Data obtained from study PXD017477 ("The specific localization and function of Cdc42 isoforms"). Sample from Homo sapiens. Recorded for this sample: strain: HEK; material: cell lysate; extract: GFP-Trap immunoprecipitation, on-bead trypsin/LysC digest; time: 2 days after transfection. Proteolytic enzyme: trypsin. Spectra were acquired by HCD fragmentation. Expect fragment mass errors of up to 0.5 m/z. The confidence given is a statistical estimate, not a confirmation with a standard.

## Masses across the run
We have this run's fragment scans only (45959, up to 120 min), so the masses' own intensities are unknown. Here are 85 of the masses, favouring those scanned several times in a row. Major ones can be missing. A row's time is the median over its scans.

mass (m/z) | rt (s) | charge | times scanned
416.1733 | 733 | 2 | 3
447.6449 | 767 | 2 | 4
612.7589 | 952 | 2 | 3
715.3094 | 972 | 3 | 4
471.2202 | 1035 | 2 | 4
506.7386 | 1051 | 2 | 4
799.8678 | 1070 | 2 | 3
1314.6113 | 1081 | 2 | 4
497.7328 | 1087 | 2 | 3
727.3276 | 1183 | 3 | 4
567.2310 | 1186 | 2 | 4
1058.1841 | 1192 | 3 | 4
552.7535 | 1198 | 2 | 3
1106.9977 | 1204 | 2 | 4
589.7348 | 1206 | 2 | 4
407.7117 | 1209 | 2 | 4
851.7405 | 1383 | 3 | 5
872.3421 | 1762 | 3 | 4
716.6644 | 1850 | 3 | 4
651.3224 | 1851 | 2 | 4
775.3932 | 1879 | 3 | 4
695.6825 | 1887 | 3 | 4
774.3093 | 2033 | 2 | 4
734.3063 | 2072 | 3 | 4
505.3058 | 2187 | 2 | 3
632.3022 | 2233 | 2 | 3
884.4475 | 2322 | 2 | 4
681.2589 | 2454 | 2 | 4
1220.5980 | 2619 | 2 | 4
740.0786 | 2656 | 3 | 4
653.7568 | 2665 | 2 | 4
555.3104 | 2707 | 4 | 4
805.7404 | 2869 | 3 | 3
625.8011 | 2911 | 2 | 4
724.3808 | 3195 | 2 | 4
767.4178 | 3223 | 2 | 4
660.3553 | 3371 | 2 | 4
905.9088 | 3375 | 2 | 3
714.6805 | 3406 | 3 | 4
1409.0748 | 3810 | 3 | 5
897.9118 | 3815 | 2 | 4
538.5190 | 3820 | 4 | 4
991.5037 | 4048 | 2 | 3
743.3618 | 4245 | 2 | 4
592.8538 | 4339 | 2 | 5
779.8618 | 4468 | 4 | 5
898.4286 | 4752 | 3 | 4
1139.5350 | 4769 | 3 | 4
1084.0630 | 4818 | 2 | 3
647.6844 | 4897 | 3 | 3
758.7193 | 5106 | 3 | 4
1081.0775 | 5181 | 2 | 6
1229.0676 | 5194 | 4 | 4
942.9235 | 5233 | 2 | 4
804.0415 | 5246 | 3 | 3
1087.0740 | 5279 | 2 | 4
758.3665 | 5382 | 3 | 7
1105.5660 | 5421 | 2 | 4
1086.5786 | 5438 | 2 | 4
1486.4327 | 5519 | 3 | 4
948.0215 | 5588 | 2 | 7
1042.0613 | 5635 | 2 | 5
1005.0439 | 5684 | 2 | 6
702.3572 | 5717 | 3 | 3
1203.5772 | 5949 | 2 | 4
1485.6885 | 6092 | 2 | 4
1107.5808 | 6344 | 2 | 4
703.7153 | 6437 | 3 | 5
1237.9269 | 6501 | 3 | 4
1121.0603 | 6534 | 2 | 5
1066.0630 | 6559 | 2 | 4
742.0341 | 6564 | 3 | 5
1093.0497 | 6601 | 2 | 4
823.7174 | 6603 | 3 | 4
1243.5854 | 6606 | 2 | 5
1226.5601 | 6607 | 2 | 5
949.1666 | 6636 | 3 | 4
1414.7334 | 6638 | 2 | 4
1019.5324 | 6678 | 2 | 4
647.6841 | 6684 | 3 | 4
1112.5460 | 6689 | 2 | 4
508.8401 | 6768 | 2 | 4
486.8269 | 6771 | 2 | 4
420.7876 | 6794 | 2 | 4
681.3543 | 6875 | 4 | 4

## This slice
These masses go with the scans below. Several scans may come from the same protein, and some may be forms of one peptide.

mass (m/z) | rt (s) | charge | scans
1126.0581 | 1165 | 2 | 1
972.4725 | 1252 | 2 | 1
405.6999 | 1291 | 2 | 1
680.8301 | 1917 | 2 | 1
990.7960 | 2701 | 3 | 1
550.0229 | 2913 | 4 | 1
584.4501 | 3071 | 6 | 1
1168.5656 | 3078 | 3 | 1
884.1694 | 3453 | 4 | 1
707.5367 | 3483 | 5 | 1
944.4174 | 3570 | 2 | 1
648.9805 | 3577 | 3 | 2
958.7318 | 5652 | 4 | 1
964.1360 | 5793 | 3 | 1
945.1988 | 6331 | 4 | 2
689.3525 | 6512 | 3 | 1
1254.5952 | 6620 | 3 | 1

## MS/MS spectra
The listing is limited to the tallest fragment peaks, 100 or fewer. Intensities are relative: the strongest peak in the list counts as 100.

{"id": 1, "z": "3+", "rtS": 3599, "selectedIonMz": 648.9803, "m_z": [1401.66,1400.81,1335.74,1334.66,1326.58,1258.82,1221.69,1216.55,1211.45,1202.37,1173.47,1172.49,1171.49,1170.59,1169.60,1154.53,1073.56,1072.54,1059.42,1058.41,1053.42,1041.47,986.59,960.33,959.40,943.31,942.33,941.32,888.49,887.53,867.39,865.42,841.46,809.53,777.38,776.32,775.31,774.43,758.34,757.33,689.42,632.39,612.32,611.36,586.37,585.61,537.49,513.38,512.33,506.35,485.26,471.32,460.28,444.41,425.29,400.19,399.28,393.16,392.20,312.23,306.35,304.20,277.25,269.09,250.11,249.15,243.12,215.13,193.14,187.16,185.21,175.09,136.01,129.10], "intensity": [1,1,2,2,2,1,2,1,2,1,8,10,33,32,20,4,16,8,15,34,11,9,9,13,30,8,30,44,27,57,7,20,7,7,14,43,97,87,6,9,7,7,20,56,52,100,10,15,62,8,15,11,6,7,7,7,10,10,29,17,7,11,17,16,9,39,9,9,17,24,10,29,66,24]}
Shortlist:
1) HMFEDDPSVLYVSLHR [99%]
Protein: Protein deacetylase HDAC6 (HDAC6, Q9UBN7)
Marked peaks:
175.09	y1
312.23	y2
425.29	y3
512.33	y4
611.36	y5
306.35	y5++
774.43	y6
887.53	y7
444.41	y7++
986.59	y8
1073.56	y9
537.49	y9++
1170.59	y10
269.09	b2
775.31	b6
959.40	b8
1058.41	b9
1171.49	b10
1334.66	b11
941.32	b8-H2O
471.32	b8-H2O++
485.26	y8-NH3++ or y8-H2O++
136.01	immonium Y
513.38	y4 isotope
612.32	y5 isotope
776.32	b6 isotope
888.49	y7 isotope
942.33	b8-H2O isotope
960.33	b8 isotope
1059.42	b9 isotope
1172.49	b10 isotope
1335.74	b11 isotope

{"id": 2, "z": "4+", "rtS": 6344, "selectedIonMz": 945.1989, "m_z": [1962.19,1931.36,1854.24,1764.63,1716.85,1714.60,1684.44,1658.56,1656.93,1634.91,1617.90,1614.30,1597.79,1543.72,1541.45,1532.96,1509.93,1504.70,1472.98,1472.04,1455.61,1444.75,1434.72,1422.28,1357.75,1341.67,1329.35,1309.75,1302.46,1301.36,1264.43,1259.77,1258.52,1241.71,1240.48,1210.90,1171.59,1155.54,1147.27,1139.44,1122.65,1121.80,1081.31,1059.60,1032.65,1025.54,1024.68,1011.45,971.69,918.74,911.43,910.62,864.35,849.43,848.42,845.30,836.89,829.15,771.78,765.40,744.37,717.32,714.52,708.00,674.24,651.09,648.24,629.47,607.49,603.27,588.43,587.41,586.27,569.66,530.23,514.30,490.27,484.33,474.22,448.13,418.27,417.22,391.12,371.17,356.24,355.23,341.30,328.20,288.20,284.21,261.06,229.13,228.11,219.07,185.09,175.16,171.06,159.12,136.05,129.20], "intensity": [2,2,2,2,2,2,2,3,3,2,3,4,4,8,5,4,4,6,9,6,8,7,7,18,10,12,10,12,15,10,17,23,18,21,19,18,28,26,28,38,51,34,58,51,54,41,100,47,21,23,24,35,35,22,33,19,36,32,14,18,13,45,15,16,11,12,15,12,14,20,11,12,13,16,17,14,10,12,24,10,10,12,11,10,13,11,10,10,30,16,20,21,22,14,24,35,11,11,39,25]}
Shortlist:
1) FAEKEELMLVHSLEYIDLM[Oxidation]ETTQYMNEGELR [55%]
2) FAEKEELM[Oxidation]LVHSLEYIDLMETTQYMNEGELR [40%]
The doubt is over which residue is modified.
Protein: Protein deacetylase HDAC6 (HDAC6, Q9UBN7)
Marked peaks (first sequence):
175.16	y1
288.20	y2
417.22	y3
474.22	y4
603.27	y5
717.32	y6
848.42	y7
1011.45	y8
1139.44	y9
1240.48	y10
1341.67	y11
219.07	b2
708.00	b12++
1656.93	b14
829.15	b14++
910.62	b15++
607.49	b15+++
1024.68	b17++
1081.31	b18++
1059.60	b26+++
586.27	y5-NH3
1309.75	b11-H2O
136.05	immonium Y
849.43	y7 isotope

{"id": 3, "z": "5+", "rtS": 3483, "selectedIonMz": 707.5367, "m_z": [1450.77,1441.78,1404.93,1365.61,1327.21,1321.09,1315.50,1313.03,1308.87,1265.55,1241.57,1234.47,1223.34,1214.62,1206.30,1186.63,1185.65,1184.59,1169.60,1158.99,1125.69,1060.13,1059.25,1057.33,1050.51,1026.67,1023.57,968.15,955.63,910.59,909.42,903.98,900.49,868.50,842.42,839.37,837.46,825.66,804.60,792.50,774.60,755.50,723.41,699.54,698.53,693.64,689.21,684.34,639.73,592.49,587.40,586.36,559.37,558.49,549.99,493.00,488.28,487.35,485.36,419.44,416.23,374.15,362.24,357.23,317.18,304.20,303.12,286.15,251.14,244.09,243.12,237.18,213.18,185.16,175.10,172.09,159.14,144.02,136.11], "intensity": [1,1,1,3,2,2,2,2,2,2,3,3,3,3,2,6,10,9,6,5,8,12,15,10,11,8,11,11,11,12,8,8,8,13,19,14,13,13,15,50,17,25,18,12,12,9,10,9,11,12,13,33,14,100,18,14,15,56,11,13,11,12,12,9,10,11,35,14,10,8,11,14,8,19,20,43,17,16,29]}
Shortlist:
1) NGMAIIRPPGHHAQHSLM[+15.9949]DGYCM[+15.9949]FNHVAVAAR [90%]
Protein: Protein deacetylase HDAC6 (HDAC6, Q9UBN7)
Marked peaks:
175.10	y1
317.18	y3
159.14	y3++
416.23	y4
487.35	y5
586.36	y6
723.41	y7
362.24	y7++
837.46	y8
419.44	y8++
493.00	y9++
1234.47	y11
699.54	y12++
639.73	y17+++
172.09	b2
303.12	b3
374.15	b4
909.42	b17++
286.15	b3-NH3
900.49	b17-H2O++
144.02	a2
136.11	immonium Y
488.28	y5 isotope
587.40	y6 isotope

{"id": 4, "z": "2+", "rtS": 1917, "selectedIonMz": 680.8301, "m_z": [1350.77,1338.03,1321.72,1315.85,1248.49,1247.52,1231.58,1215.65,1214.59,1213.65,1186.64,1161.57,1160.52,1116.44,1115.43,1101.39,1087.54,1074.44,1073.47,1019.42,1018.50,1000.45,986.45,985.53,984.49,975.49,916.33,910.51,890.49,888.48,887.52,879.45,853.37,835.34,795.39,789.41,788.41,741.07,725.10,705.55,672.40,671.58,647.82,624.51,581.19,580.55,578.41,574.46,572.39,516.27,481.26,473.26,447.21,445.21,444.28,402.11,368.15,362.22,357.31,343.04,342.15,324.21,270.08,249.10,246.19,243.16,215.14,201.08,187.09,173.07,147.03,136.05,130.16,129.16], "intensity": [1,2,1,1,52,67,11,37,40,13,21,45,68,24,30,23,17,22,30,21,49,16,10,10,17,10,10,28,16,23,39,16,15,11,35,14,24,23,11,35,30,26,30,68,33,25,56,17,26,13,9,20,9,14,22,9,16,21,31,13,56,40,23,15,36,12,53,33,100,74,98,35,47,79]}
Shortlist:
1) ISSYDDRFMVK [99%]
Protein: Protein KHNYN (KHNYN, O15037)
Marked peaks:
147.03	y1
246.19	y2
795.39	y6
910.51	y7
1073.47	y8
1160.52	y9
1247.52	y10
624.51	y10++
201.08	b2
984.49	b8
1115.43	b9
1214.59	b10
129.16	y1-H2O
270.08	b3-H2O
173.07	a2
136.05	immonium Y
985.53	b8 isotope
1074.44	y8 isotope
1116.44	b9 isotope
1161.57	y9 isotope
1215.65	b10 isotope
1248.49	y10 isotope

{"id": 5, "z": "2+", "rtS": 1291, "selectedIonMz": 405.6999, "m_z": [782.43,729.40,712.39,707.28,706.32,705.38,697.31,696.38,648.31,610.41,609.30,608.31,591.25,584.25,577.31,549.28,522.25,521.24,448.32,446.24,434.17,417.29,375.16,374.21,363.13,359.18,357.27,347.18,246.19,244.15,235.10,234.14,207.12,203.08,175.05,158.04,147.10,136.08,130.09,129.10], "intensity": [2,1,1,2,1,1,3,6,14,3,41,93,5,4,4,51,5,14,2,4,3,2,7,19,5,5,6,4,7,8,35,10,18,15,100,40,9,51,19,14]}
Shortlist:
1) CVSFQAR [90%]
Protein: Protein deacetylase HDAC6 (HDAC6, Q9UBN7)
Marked peaks:
246.19	y2
374.21	y3
521.24	y4
608.31	y5
707.28	y6
203.08	b2
357.27	y3-NH3
591.25	y5-NH3
175.05	a2 or y1
522.25	y4 isotope
609.30	y5 isotope

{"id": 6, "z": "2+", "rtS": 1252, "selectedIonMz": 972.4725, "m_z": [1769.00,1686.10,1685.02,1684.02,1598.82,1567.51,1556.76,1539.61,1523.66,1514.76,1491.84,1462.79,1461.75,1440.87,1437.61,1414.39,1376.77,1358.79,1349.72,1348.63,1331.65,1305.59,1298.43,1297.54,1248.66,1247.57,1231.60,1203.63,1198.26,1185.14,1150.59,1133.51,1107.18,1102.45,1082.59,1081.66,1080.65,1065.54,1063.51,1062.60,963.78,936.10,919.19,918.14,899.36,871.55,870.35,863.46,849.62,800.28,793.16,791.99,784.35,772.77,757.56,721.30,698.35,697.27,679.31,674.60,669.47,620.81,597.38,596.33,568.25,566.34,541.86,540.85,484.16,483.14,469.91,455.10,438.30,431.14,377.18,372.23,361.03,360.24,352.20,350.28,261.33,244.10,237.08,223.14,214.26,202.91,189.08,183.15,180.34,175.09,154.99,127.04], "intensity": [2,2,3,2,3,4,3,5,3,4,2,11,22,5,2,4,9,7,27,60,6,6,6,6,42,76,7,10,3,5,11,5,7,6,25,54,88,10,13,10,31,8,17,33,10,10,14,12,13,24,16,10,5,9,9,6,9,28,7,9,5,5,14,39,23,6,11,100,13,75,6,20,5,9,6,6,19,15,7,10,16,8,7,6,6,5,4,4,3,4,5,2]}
Shortlist:
1) MDVHITPGTHASEHAVNK [99%]
Protein: Cytosolic iron-sulfur assembly component 2B (CIAO2B, Q9Y3D0)
Marked peaks:
360.24	y3
431.14	y4
568.25	y5
784.35	y7
1150.59	y11
1247.57	y12
1348.63	y13
1461.75	y14
1598.82	y15
849.62	y16++
483.14	b4
596.33	b5
757.56	b14++
899.36	b17++
244.10	y2-NH3
1133.51	y11-NH3
1331.65	y13-NH3
455.10	a4
1556.76	a15
697.27	b6 or y6
963.78	parent-H2O++
484.16	b4 isotope
597.38	b5 isotope
1248.66	y12 isotope
1349.72	y13 isotope
1462.79	y14 isotope

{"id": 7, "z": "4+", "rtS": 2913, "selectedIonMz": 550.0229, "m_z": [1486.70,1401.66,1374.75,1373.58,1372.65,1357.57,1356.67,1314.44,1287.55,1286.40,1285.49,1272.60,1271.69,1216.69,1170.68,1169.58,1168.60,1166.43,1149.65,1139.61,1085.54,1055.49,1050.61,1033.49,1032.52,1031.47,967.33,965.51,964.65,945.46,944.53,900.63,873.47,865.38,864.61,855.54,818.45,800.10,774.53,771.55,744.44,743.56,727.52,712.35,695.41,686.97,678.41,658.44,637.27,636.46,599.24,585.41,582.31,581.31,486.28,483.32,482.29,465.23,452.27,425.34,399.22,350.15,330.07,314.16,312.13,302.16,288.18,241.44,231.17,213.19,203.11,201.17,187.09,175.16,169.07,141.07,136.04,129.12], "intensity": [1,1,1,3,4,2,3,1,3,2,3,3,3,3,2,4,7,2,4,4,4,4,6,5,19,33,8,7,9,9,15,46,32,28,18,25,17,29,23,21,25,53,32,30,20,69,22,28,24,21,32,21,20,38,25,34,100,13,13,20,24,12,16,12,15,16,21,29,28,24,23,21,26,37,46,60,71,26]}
Shortlist:
1) PATEAELLTCHSAEYVGHLR [90%]
Protein: Protein deacetylase HDAC6 (HDAC6, Q9UBN7)
Marked peaks:
175.16	y1
288.18	y2
425.34	y3
213.19	y3++
482.29	y4
581.31	y5
744.44	y6
873.47	y7
944.53	y8
1031.47	y9
1168.60	y10
1271.69	y11
636.46	y11++
1372.65	y12
686.97	y12++
743.56	y13++
864.61	y15++
964.65	y17++
1050.61	y19++
169.07	b2
399.22	b4
599.24	b6
712.35	b7
1166.43	b11
727.52	b14++
465.23	y4-NH3
141.07	a2
452.27	b5-H2O or y12-H2O+++
637.27	b18+++ or y17-H2O+++
800.10	y14++ or b15-H2O++
855.54	y15-H2O++ or y7-H2O
136.04	immonium Y
483.32	y4 isotope
582.31	y5 isotope
945.46	y8 isotope
1032.52	y9 isotope
1169.58	y10 isotope
1272.60	y11 isotope
1373.58	y12 isotope

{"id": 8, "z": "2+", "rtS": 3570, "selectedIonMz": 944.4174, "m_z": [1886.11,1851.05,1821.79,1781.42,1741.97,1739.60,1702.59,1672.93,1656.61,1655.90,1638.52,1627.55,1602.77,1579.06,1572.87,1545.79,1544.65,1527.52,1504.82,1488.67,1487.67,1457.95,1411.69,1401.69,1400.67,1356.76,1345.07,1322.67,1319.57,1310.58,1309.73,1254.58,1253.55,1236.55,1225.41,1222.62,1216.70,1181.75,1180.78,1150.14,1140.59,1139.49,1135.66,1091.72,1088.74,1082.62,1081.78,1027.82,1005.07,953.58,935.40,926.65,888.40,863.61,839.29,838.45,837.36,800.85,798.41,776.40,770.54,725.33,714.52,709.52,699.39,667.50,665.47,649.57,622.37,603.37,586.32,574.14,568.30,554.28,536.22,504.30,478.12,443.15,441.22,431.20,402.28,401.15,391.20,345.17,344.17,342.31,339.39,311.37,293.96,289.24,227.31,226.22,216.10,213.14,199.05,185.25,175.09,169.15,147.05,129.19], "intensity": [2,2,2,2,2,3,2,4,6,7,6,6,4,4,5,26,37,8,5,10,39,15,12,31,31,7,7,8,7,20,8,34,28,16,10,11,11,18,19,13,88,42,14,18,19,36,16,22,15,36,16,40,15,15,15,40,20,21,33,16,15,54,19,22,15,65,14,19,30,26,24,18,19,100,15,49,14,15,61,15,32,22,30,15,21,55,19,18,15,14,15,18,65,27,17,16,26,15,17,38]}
Shortlist:
1) SQQGSFNGEDICGYINR [90%]
Protein: Espin-like protein (ESPNL, Q6ZVH7)
Marked peaks:
175.09	y1
289.24	y2
402.28	y3
622.37	y5
725.33	y6
838.45	y7
953.58	y8
1082.62	y9
1139.49	y10
1253.55	y11
1400.67	y12
1487.67	y13
1544.65	y14
1672.93	y15
837.36	y15++
216.10	b2
344.17	b3
401.15	b4
1236.55	y11-NH3
1655.90	y15-NH3
199.05	b2-NH3
839.29	y7 isotope
1401.69	y12 isotope
1488.67	y13 isotope
1545.79	y14 isotope

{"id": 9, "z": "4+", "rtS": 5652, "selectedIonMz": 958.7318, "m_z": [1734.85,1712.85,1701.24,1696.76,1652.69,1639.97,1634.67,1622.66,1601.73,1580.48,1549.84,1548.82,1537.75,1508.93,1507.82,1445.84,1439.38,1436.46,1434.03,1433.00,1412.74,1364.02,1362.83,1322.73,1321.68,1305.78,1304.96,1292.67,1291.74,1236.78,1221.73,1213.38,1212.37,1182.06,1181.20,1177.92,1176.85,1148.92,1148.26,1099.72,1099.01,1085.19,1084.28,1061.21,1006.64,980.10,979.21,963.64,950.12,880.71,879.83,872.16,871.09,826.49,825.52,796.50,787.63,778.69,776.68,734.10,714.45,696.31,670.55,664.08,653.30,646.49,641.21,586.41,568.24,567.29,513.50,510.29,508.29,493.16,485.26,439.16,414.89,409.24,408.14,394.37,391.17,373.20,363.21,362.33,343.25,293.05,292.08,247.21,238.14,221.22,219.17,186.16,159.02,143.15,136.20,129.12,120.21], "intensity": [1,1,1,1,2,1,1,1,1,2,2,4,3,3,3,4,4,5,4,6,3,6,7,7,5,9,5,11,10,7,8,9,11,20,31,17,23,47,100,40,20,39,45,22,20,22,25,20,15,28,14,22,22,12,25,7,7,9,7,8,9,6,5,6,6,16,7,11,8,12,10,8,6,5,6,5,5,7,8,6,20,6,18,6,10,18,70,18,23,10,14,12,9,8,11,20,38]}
Shortlist:
1) SGFVFDYEYDWAGKPLPTPIGTVHTDLPSQPQLR [99%]
Protein: Casein kinase I isoform gamma-2 (CSNK1G2, P78368)
Marked peaks:
513.50	y4
641.21	y5
825.52	y7
1291.74	y11
646.49	y11++
1548.82	y14
979.21	y18++
1084.28	y20++
1148.26	y21++
1176.85	y22++
1212.37	y23++
1362.83	y25++
1099.01	y29+++
1181.20	y31+++
292.08	b3
391.17	b4
653.30	b6
1537.75	b13
1221.73	b22++
373.20	b4-H2O
363.21	a4
510.29	a5
120.21	immonium F
136.20	immonium Y
159.02	immonium W
826.49	y7 isotope
1549.84	y14 isotope

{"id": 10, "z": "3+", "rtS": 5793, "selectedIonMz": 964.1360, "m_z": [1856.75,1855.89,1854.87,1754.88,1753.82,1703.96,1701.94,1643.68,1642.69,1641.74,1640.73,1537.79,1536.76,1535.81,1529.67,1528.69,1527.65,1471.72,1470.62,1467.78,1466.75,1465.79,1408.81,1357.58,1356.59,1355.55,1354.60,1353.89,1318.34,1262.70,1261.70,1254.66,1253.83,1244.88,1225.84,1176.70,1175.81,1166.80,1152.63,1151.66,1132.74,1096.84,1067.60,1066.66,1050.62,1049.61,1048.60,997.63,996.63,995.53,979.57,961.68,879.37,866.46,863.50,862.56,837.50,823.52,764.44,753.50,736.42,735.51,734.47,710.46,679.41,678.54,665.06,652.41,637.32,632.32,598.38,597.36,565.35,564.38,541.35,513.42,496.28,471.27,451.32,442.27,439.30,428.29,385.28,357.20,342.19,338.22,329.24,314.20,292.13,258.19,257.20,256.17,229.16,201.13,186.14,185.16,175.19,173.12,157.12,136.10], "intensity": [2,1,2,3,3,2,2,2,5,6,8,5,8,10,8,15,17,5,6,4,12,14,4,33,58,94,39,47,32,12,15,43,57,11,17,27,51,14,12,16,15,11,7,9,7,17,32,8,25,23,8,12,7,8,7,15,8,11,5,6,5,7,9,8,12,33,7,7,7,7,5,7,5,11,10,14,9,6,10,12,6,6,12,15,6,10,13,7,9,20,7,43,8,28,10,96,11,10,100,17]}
Shortlist: no peptide assigned

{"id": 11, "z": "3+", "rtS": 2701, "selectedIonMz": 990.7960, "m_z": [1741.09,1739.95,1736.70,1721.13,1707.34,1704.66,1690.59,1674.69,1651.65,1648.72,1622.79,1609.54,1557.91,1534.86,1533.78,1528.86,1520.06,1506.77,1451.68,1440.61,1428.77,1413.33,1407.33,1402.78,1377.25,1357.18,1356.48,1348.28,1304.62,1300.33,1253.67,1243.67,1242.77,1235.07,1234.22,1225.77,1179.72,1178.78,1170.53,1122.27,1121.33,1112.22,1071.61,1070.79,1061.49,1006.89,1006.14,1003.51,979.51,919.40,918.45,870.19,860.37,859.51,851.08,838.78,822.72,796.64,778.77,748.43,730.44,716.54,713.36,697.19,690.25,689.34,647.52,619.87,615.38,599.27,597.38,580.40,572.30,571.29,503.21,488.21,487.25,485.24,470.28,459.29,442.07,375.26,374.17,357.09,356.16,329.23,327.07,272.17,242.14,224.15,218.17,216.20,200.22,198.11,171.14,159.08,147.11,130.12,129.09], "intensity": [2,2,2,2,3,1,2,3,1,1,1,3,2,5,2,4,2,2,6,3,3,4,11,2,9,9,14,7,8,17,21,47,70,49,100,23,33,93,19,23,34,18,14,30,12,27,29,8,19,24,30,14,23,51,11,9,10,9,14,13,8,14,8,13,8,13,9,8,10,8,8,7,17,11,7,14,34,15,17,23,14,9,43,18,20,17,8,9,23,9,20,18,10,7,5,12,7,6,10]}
Shortlist:
1) ASTNIQDTEGNTPLHLACDEERVEEAK [90%]
Protein: 26S proteasome non-ATPase regulatory subunit 10 (PSMD10, O75832)
Marked peaks:
147.11	y1
218.17	y2
1528.86	y13
870.19	y15++
580.40	y15+++
1006.14	y18++
1070.79	y19++
1121.33	y20++
1178.78	y21++
1242.77	y22++
1356.48	y24++
159.08	b2
374.17	b4
487.25	b5
615.38	b6
730.44	b7
1377.25	b25++
918.45	b25+++
129.09	y1-H2O
200.22	y2-H2O
329.23	y3-H2O
1061.49	y19-H2O++
242.14	b3-H2O
356.16	b4-H2O
470.28	b5-NH3
597.38	b6-H2O
1674.69	b16-H2O
459.29	y4-NH3 or a5
375.26	b4 isotope
488.21	b5 isotope

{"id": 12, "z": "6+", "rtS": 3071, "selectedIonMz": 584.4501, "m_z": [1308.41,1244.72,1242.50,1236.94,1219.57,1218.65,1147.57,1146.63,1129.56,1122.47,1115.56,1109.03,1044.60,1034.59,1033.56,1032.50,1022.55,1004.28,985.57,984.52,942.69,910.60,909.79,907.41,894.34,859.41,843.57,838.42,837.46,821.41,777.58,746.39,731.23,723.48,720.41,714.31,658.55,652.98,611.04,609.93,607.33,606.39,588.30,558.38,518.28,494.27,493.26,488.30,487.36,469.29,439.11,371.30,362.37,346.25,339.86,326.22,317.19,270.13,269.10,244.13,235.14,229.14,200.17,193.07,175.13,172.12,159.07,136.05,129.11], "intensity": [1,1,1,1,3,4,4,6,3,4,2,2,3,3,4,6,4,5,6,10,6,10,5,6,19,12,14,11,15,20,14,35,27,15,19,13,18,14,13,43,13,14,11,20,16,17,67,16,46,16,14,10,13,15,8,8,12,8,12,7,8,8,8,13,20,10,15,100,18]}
Relative to scan 3, this peptide measures about 31.99 Da lighter. Shared peaks include scan 3's y1, y3, y3++, y5, y7, y7++, y8 and y9++.
Shortlist:
1) NGMAIIRPPGHHAQHSLMDGYCMFNHVAVAAR [90%]
Protein: Protein deacetylase HDAC6 (HDAC6, Q9UBN7)
Marked peaks:
175.13	y1
317.19	y3
159.07	y3++
487.36	y5
723.48	y7
362.37	y7++
837.46	y8
984.52	y9
493.26	y9++
1115.56	y10
558.38	y10++
1218.65	y11
609.93	y11++
777.58	y14++
172.12	b2
1032.50	b19++
229.14	y2-NH3
469.29	b5-H2O or y5-H2O
136.05	immonium Y
488.30	y5 isotope
838.42	y8 isotope
985.57	y9 isotope
1219.57	y11 isotope

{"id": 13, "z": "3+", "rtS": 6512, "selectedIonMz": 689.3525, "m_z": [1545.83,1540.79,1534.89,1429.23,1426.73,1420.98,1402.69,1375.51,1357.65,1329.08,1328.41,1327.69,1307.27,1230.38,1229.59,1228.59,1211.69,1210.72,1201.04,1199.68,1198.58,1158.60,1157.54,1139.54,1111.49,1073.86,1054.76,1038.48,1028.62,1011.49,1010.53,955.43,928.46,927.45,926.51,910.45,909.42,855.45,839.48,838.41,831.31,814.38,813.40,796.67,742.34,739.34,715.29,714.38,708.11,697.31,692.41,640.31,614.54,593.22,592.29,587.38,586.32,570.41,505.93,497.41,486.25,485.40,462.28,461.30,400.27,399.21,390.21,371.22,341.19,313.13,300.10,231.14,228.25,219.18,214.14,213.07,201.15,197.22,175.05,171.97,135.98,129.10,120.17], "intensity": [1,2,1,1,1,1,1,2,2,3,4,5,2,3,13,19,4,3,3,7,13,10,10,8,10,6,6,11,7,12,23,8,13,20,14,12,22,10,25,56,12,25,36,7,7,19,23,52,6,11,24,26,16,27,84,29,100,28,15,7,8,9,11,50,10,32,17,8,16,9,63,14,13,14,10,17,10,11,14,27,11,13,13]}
Shortlist:
1) APGSLMISGLTEAFVMAQSR [98%]
Protein: Protein KHNYN (KHNYN, O15037)
Marked peaks:
175.05	y1
390.21	y3
461.30	y4
231.14	y4++
592.29	y5
838.41	y7
909.42	y8
1038.48	y9
1139.54	y10
313.13	b4
927.45	b10
1028.62	b11
1157.54	b12
1228.59	b13
739.34	b8-H2O
1010.53	b11-H2O
505.93	b11-H2O++
1210.72	b13-H2O
1357.65	b14-H2O
570.41	y10++ or b12-H2O++
120.17	immonium F
462.28	y4 isotope
593.22	y5 isotope
839.48	y7 isotope
910.45	y8 isotope
928.46	b10 isotope
1011.49	b11-H2O isotope
1229.59	b13 isotope

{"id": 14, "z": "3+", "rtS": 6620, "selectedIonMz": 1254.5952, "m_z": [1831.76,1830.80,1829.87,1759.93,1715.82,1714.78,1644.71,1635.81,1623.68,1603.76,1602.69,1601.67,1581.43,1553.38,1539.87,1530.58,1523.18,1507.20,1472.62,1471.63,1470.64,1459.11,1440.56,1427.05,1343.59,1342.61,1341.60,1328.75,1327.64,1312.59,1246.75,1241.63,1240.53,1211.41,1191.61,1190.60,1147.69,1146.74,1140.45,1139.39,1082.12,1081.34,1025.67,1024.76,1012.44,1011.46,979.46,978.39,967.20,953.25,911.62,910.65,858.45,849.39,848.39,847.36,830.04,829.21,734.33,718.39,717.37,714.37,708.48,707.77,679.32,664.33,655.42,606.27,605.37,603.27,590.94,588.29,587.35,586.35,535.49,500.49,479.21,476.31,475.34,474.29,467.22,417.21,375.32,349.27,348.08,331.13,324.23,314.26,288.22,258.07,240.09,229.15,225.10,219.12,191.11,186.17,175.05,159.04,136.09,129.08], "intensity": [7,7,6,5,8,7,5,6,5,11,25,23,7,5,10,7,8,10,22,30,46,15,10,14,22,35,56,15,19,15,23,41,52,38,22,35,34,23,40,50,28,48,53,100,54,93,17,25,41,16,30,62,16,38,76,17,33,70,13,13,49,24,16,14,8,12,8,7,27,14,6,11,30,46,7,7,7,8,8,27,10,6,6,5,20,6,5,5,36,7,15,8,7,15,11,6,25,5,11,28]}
Shortlist:
1) FAEKEELMLVHSLEYIDLMETTQYMNEGELR [99%]
Protein: Protein deacetylase HDAC6 (HDAC6, Q9UBN7)
Marked peaks:
175.05	y1
288.22	y2
417.21	y3
474.29	y4
603.27	y5
717.37	y6
848.39	y7
1011.46	y8
1139.39	y9
1240.53	y10
1341.60	y11
1470.64	y12
1601.67	y13
1714.78	y14
1829.87	y15
219.12	b2
348.08	b3
476.31	b4
605.37	b5
734.33	b6
847.36	b7
978.39	b8
1190.60	b10
1327.64	b11
664.33	b11++
707.77	b12++
829.21	b14++
910.65	b15++
967.20	b16++
1024.76	b17++
1081.34	b18++
1146.74	b19++
1211.41	b20++
1312.59	b22++
1523.18	b25++
1644.71	b27++
331.13	b3-NH3
191.11	a2
136.09	immonium Y
475.34	y4 isotope
606.27	b5 isotope
718.39	y6 isotope
849.39	y7 isotope
979.46	b8 isotope
1012.44	y8 isotope
1140.45	y9 isotope
1191.61	b10 isotope
1241.63	y10 isotope
1328.75	b11 isotope
1342.61	y11 isotope
1471.63	y12 isotope
1602.69	y13 isotope
1715.82	y14 isotope
1830.80	y15 isotope

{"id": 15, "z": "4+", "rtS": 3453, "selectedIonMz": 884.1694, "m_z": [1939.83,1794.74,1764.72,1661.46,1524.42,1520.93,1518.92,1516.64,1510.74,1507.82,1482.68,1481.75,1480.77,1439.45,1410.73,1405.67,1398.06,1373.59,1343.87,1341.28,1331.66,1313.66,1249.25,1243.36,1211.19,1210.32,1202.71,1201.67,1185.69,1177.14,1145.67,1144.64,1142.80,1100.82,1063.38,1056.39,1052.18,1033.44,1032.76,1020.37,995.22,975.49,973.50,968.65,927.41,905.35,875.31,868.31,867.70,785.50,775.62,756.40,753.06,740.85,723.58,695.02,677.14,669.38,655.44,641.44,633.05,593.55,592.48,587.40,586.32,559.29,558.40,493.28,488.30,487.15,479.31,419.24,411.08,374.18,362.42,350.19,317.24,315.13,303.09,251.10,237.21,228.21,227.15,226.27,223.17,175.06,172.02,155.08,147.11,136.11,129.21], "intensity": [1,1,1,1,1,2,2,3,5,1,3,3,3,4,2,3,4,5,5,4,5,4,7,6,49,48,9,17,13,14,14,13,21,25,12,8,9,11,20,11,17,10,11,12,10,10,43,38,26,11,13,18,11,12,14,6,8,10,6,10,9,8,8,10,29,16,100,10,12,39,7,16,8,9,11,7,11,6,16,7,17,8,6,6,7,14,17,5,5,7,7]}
The same neutral mass as scan 3, at another charge and at about the same time. Shared peaks include scan 3's b3, b4, y1, y3, y6, y7, y7++ and y8++.
Shortlist:
1) NGMAIIRPPGHHAQHSLM[+15.9949]DGYCM[+15.9949]FNHVAVAAR [90%]
Protein: Protein deacetylase HDAC6 (HDAC6, Q9UBN7)
Marked peaks:
175.06	y1
317.24	y3
586.32	y6
723.58	y7
362.42	y7++
419.24	y8++
785.50	y14++
1341.28	y24++
172.02	b2
303.09	b3
374.18	b4
487.15	b5
756.40	b7
1144.64	b11
641.44	b12++
677.14	b13++
1480.77	b14
740.85	b14++
228.21	y2-H2O
155.08	b2-NH3
136.11	immonium Y
488.30	b5 isotope
587.40	y6 isotope
1481.75	b14 isotope

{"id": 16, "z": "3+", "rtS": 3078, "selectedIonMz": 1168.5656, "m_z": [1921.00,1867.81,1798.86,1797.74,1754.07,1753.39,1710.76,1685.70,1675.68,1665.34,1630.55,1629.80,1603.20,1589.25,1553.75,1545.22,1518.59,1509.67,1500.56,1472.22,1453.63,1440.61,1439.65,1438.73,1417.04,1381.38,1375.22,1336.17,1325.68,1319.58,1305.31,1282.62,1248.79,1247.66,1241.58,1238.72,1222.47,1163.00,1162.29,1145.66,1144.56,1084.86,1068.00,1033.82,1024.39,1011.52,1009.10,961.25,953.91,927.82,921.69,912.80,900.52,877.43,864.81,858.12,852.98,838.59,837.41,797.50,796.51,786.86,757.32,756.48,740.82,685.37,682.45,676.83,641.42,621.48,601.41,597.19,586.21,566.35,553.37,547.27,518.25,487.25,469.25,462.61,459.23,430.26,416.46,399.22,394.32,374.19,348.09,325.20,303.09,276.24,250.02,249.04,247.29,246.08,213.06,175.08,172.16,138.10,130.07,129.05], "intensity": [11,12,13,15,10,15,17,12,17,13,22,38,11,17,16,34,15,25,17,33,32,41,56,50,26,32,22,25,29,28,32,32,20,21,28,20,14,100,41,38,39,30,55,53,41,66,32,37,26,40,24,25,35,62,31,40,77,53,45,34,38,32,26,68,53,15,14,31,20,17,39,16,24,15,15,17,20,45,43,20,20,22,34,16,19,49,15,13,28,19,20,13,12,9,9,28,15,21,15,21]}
Shortlist:
1) NGMAIIRPPGHHAQHSLMDGYCMFNHVAVAAR selected as M+2 [90%]
Protein: Protein deacetylase HDAC6 (HDAC6, Q9UBN7)
Marked peaks:
175.08	y1
246.08	y2
586.21	y6
837.41	y8
1438.73	y13
1553.75	y14
1797.74	y16
1011.52	y18++
786.86	y21+++
172.16	b2
303.09	b3
374.19	b4
756.48	b7
1144.56	b11
641.42	b12++
676.83	b13++
740.82	b14++
852.98	b16++
796.51	b22+++
399.22	y4-NH3
1867.81	y17-NH3
900.52	b17-H2O++
459.23	a5
469.25	y5-H2O or b5-H2O
487.25	y5 or b5
757.32	b7 isotope
1439.65	y13 isotope
1798.86	y16 isotope

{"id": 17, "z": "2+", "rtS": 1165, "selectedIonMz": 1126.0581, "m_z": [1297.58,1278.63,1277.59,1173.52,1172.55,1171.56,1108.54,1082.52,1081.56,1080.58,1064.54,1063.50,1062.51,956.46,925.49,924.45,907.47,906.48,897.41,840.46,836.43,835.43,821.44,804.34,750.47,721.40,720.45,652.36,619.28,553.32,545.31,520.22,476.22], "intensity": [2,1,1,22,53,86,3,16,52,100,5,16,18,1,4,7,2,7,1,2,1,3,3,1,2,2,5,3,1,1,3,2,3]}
Shortlist: unknown

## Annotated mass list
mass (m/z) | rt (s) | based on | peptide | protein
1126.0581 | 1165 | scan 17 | unlabelled | -
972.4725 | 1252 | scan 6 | MDVHITPGTHASEHAVNK | CIAO2B
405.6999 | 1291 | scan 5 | CVSFQAR | HDAC6
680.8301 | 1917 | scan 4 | ISSYDDRFMVK | KHNYN
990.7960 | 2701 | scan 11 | ASTNIQDTEGNTPLHLACDEERVEEAK | PSMD10
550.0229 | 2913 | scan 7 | PATEAELLTCHSAEYVGHLR | HDAC6
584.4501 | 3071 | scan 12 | NGMAIIRPPGHHAQHSLMDGYCMFNHVAVAAR | HDAC6
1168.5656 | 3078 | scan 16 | NGMAIIRPPGHHAQHSLMDGYCMFNHVAVAAR selected as M+2 | HDAC6
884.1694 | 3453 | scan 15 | NGMAIIRPPGHHAQHSLM[+15.9949]DGYCM[+15.9949]FNHVAVAAR | HDAC6
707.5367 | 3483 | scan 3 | NGMAIIRPPGHHAQHSLM[+15.9949]DGYCM[+15.9949]FNHVAVAAR | HDAC6
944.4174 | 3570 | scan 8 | SQQGSFNGEDICGYINR | ESPNL
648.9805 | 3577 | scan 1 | HMFEDDPSVLYVSLHR | HDAC6
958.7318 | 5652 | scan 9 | SGFVFDYEYDWAGKPLPTPIGTVHTDLPSQPQLR | CSNK1G2
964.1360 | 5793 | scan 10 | unlabelled | -
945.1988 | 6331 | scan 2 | FAEKEELMLVHSLEYIDLM[Oxidation]ETTQYMNEGELR (site uncertain) | HDAC6
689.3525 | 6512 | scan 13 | APGSLMISGLTEAFVMAQSR | KHNYN
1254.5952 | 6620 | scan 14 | FAEKEELMLVHSLEYIDLMETTQYMNEGELR | HDAC6

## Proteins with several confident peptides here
- Scans 1, 2, 3, 5, 7, 12, 14, 15 and 16: 5 peptides of Protein deacetylase HDAC6 (HDAC6, Q9UBN7). These scans cover residues 128-165, 205-236, 530-549 and 658-673 of its 1215 residues.
- Scans 4 and 13: 2 peptides of Protein KHNYN (KHNYN, O15037). These scans cover residues 115-134 and 520-530 of its 678 residues.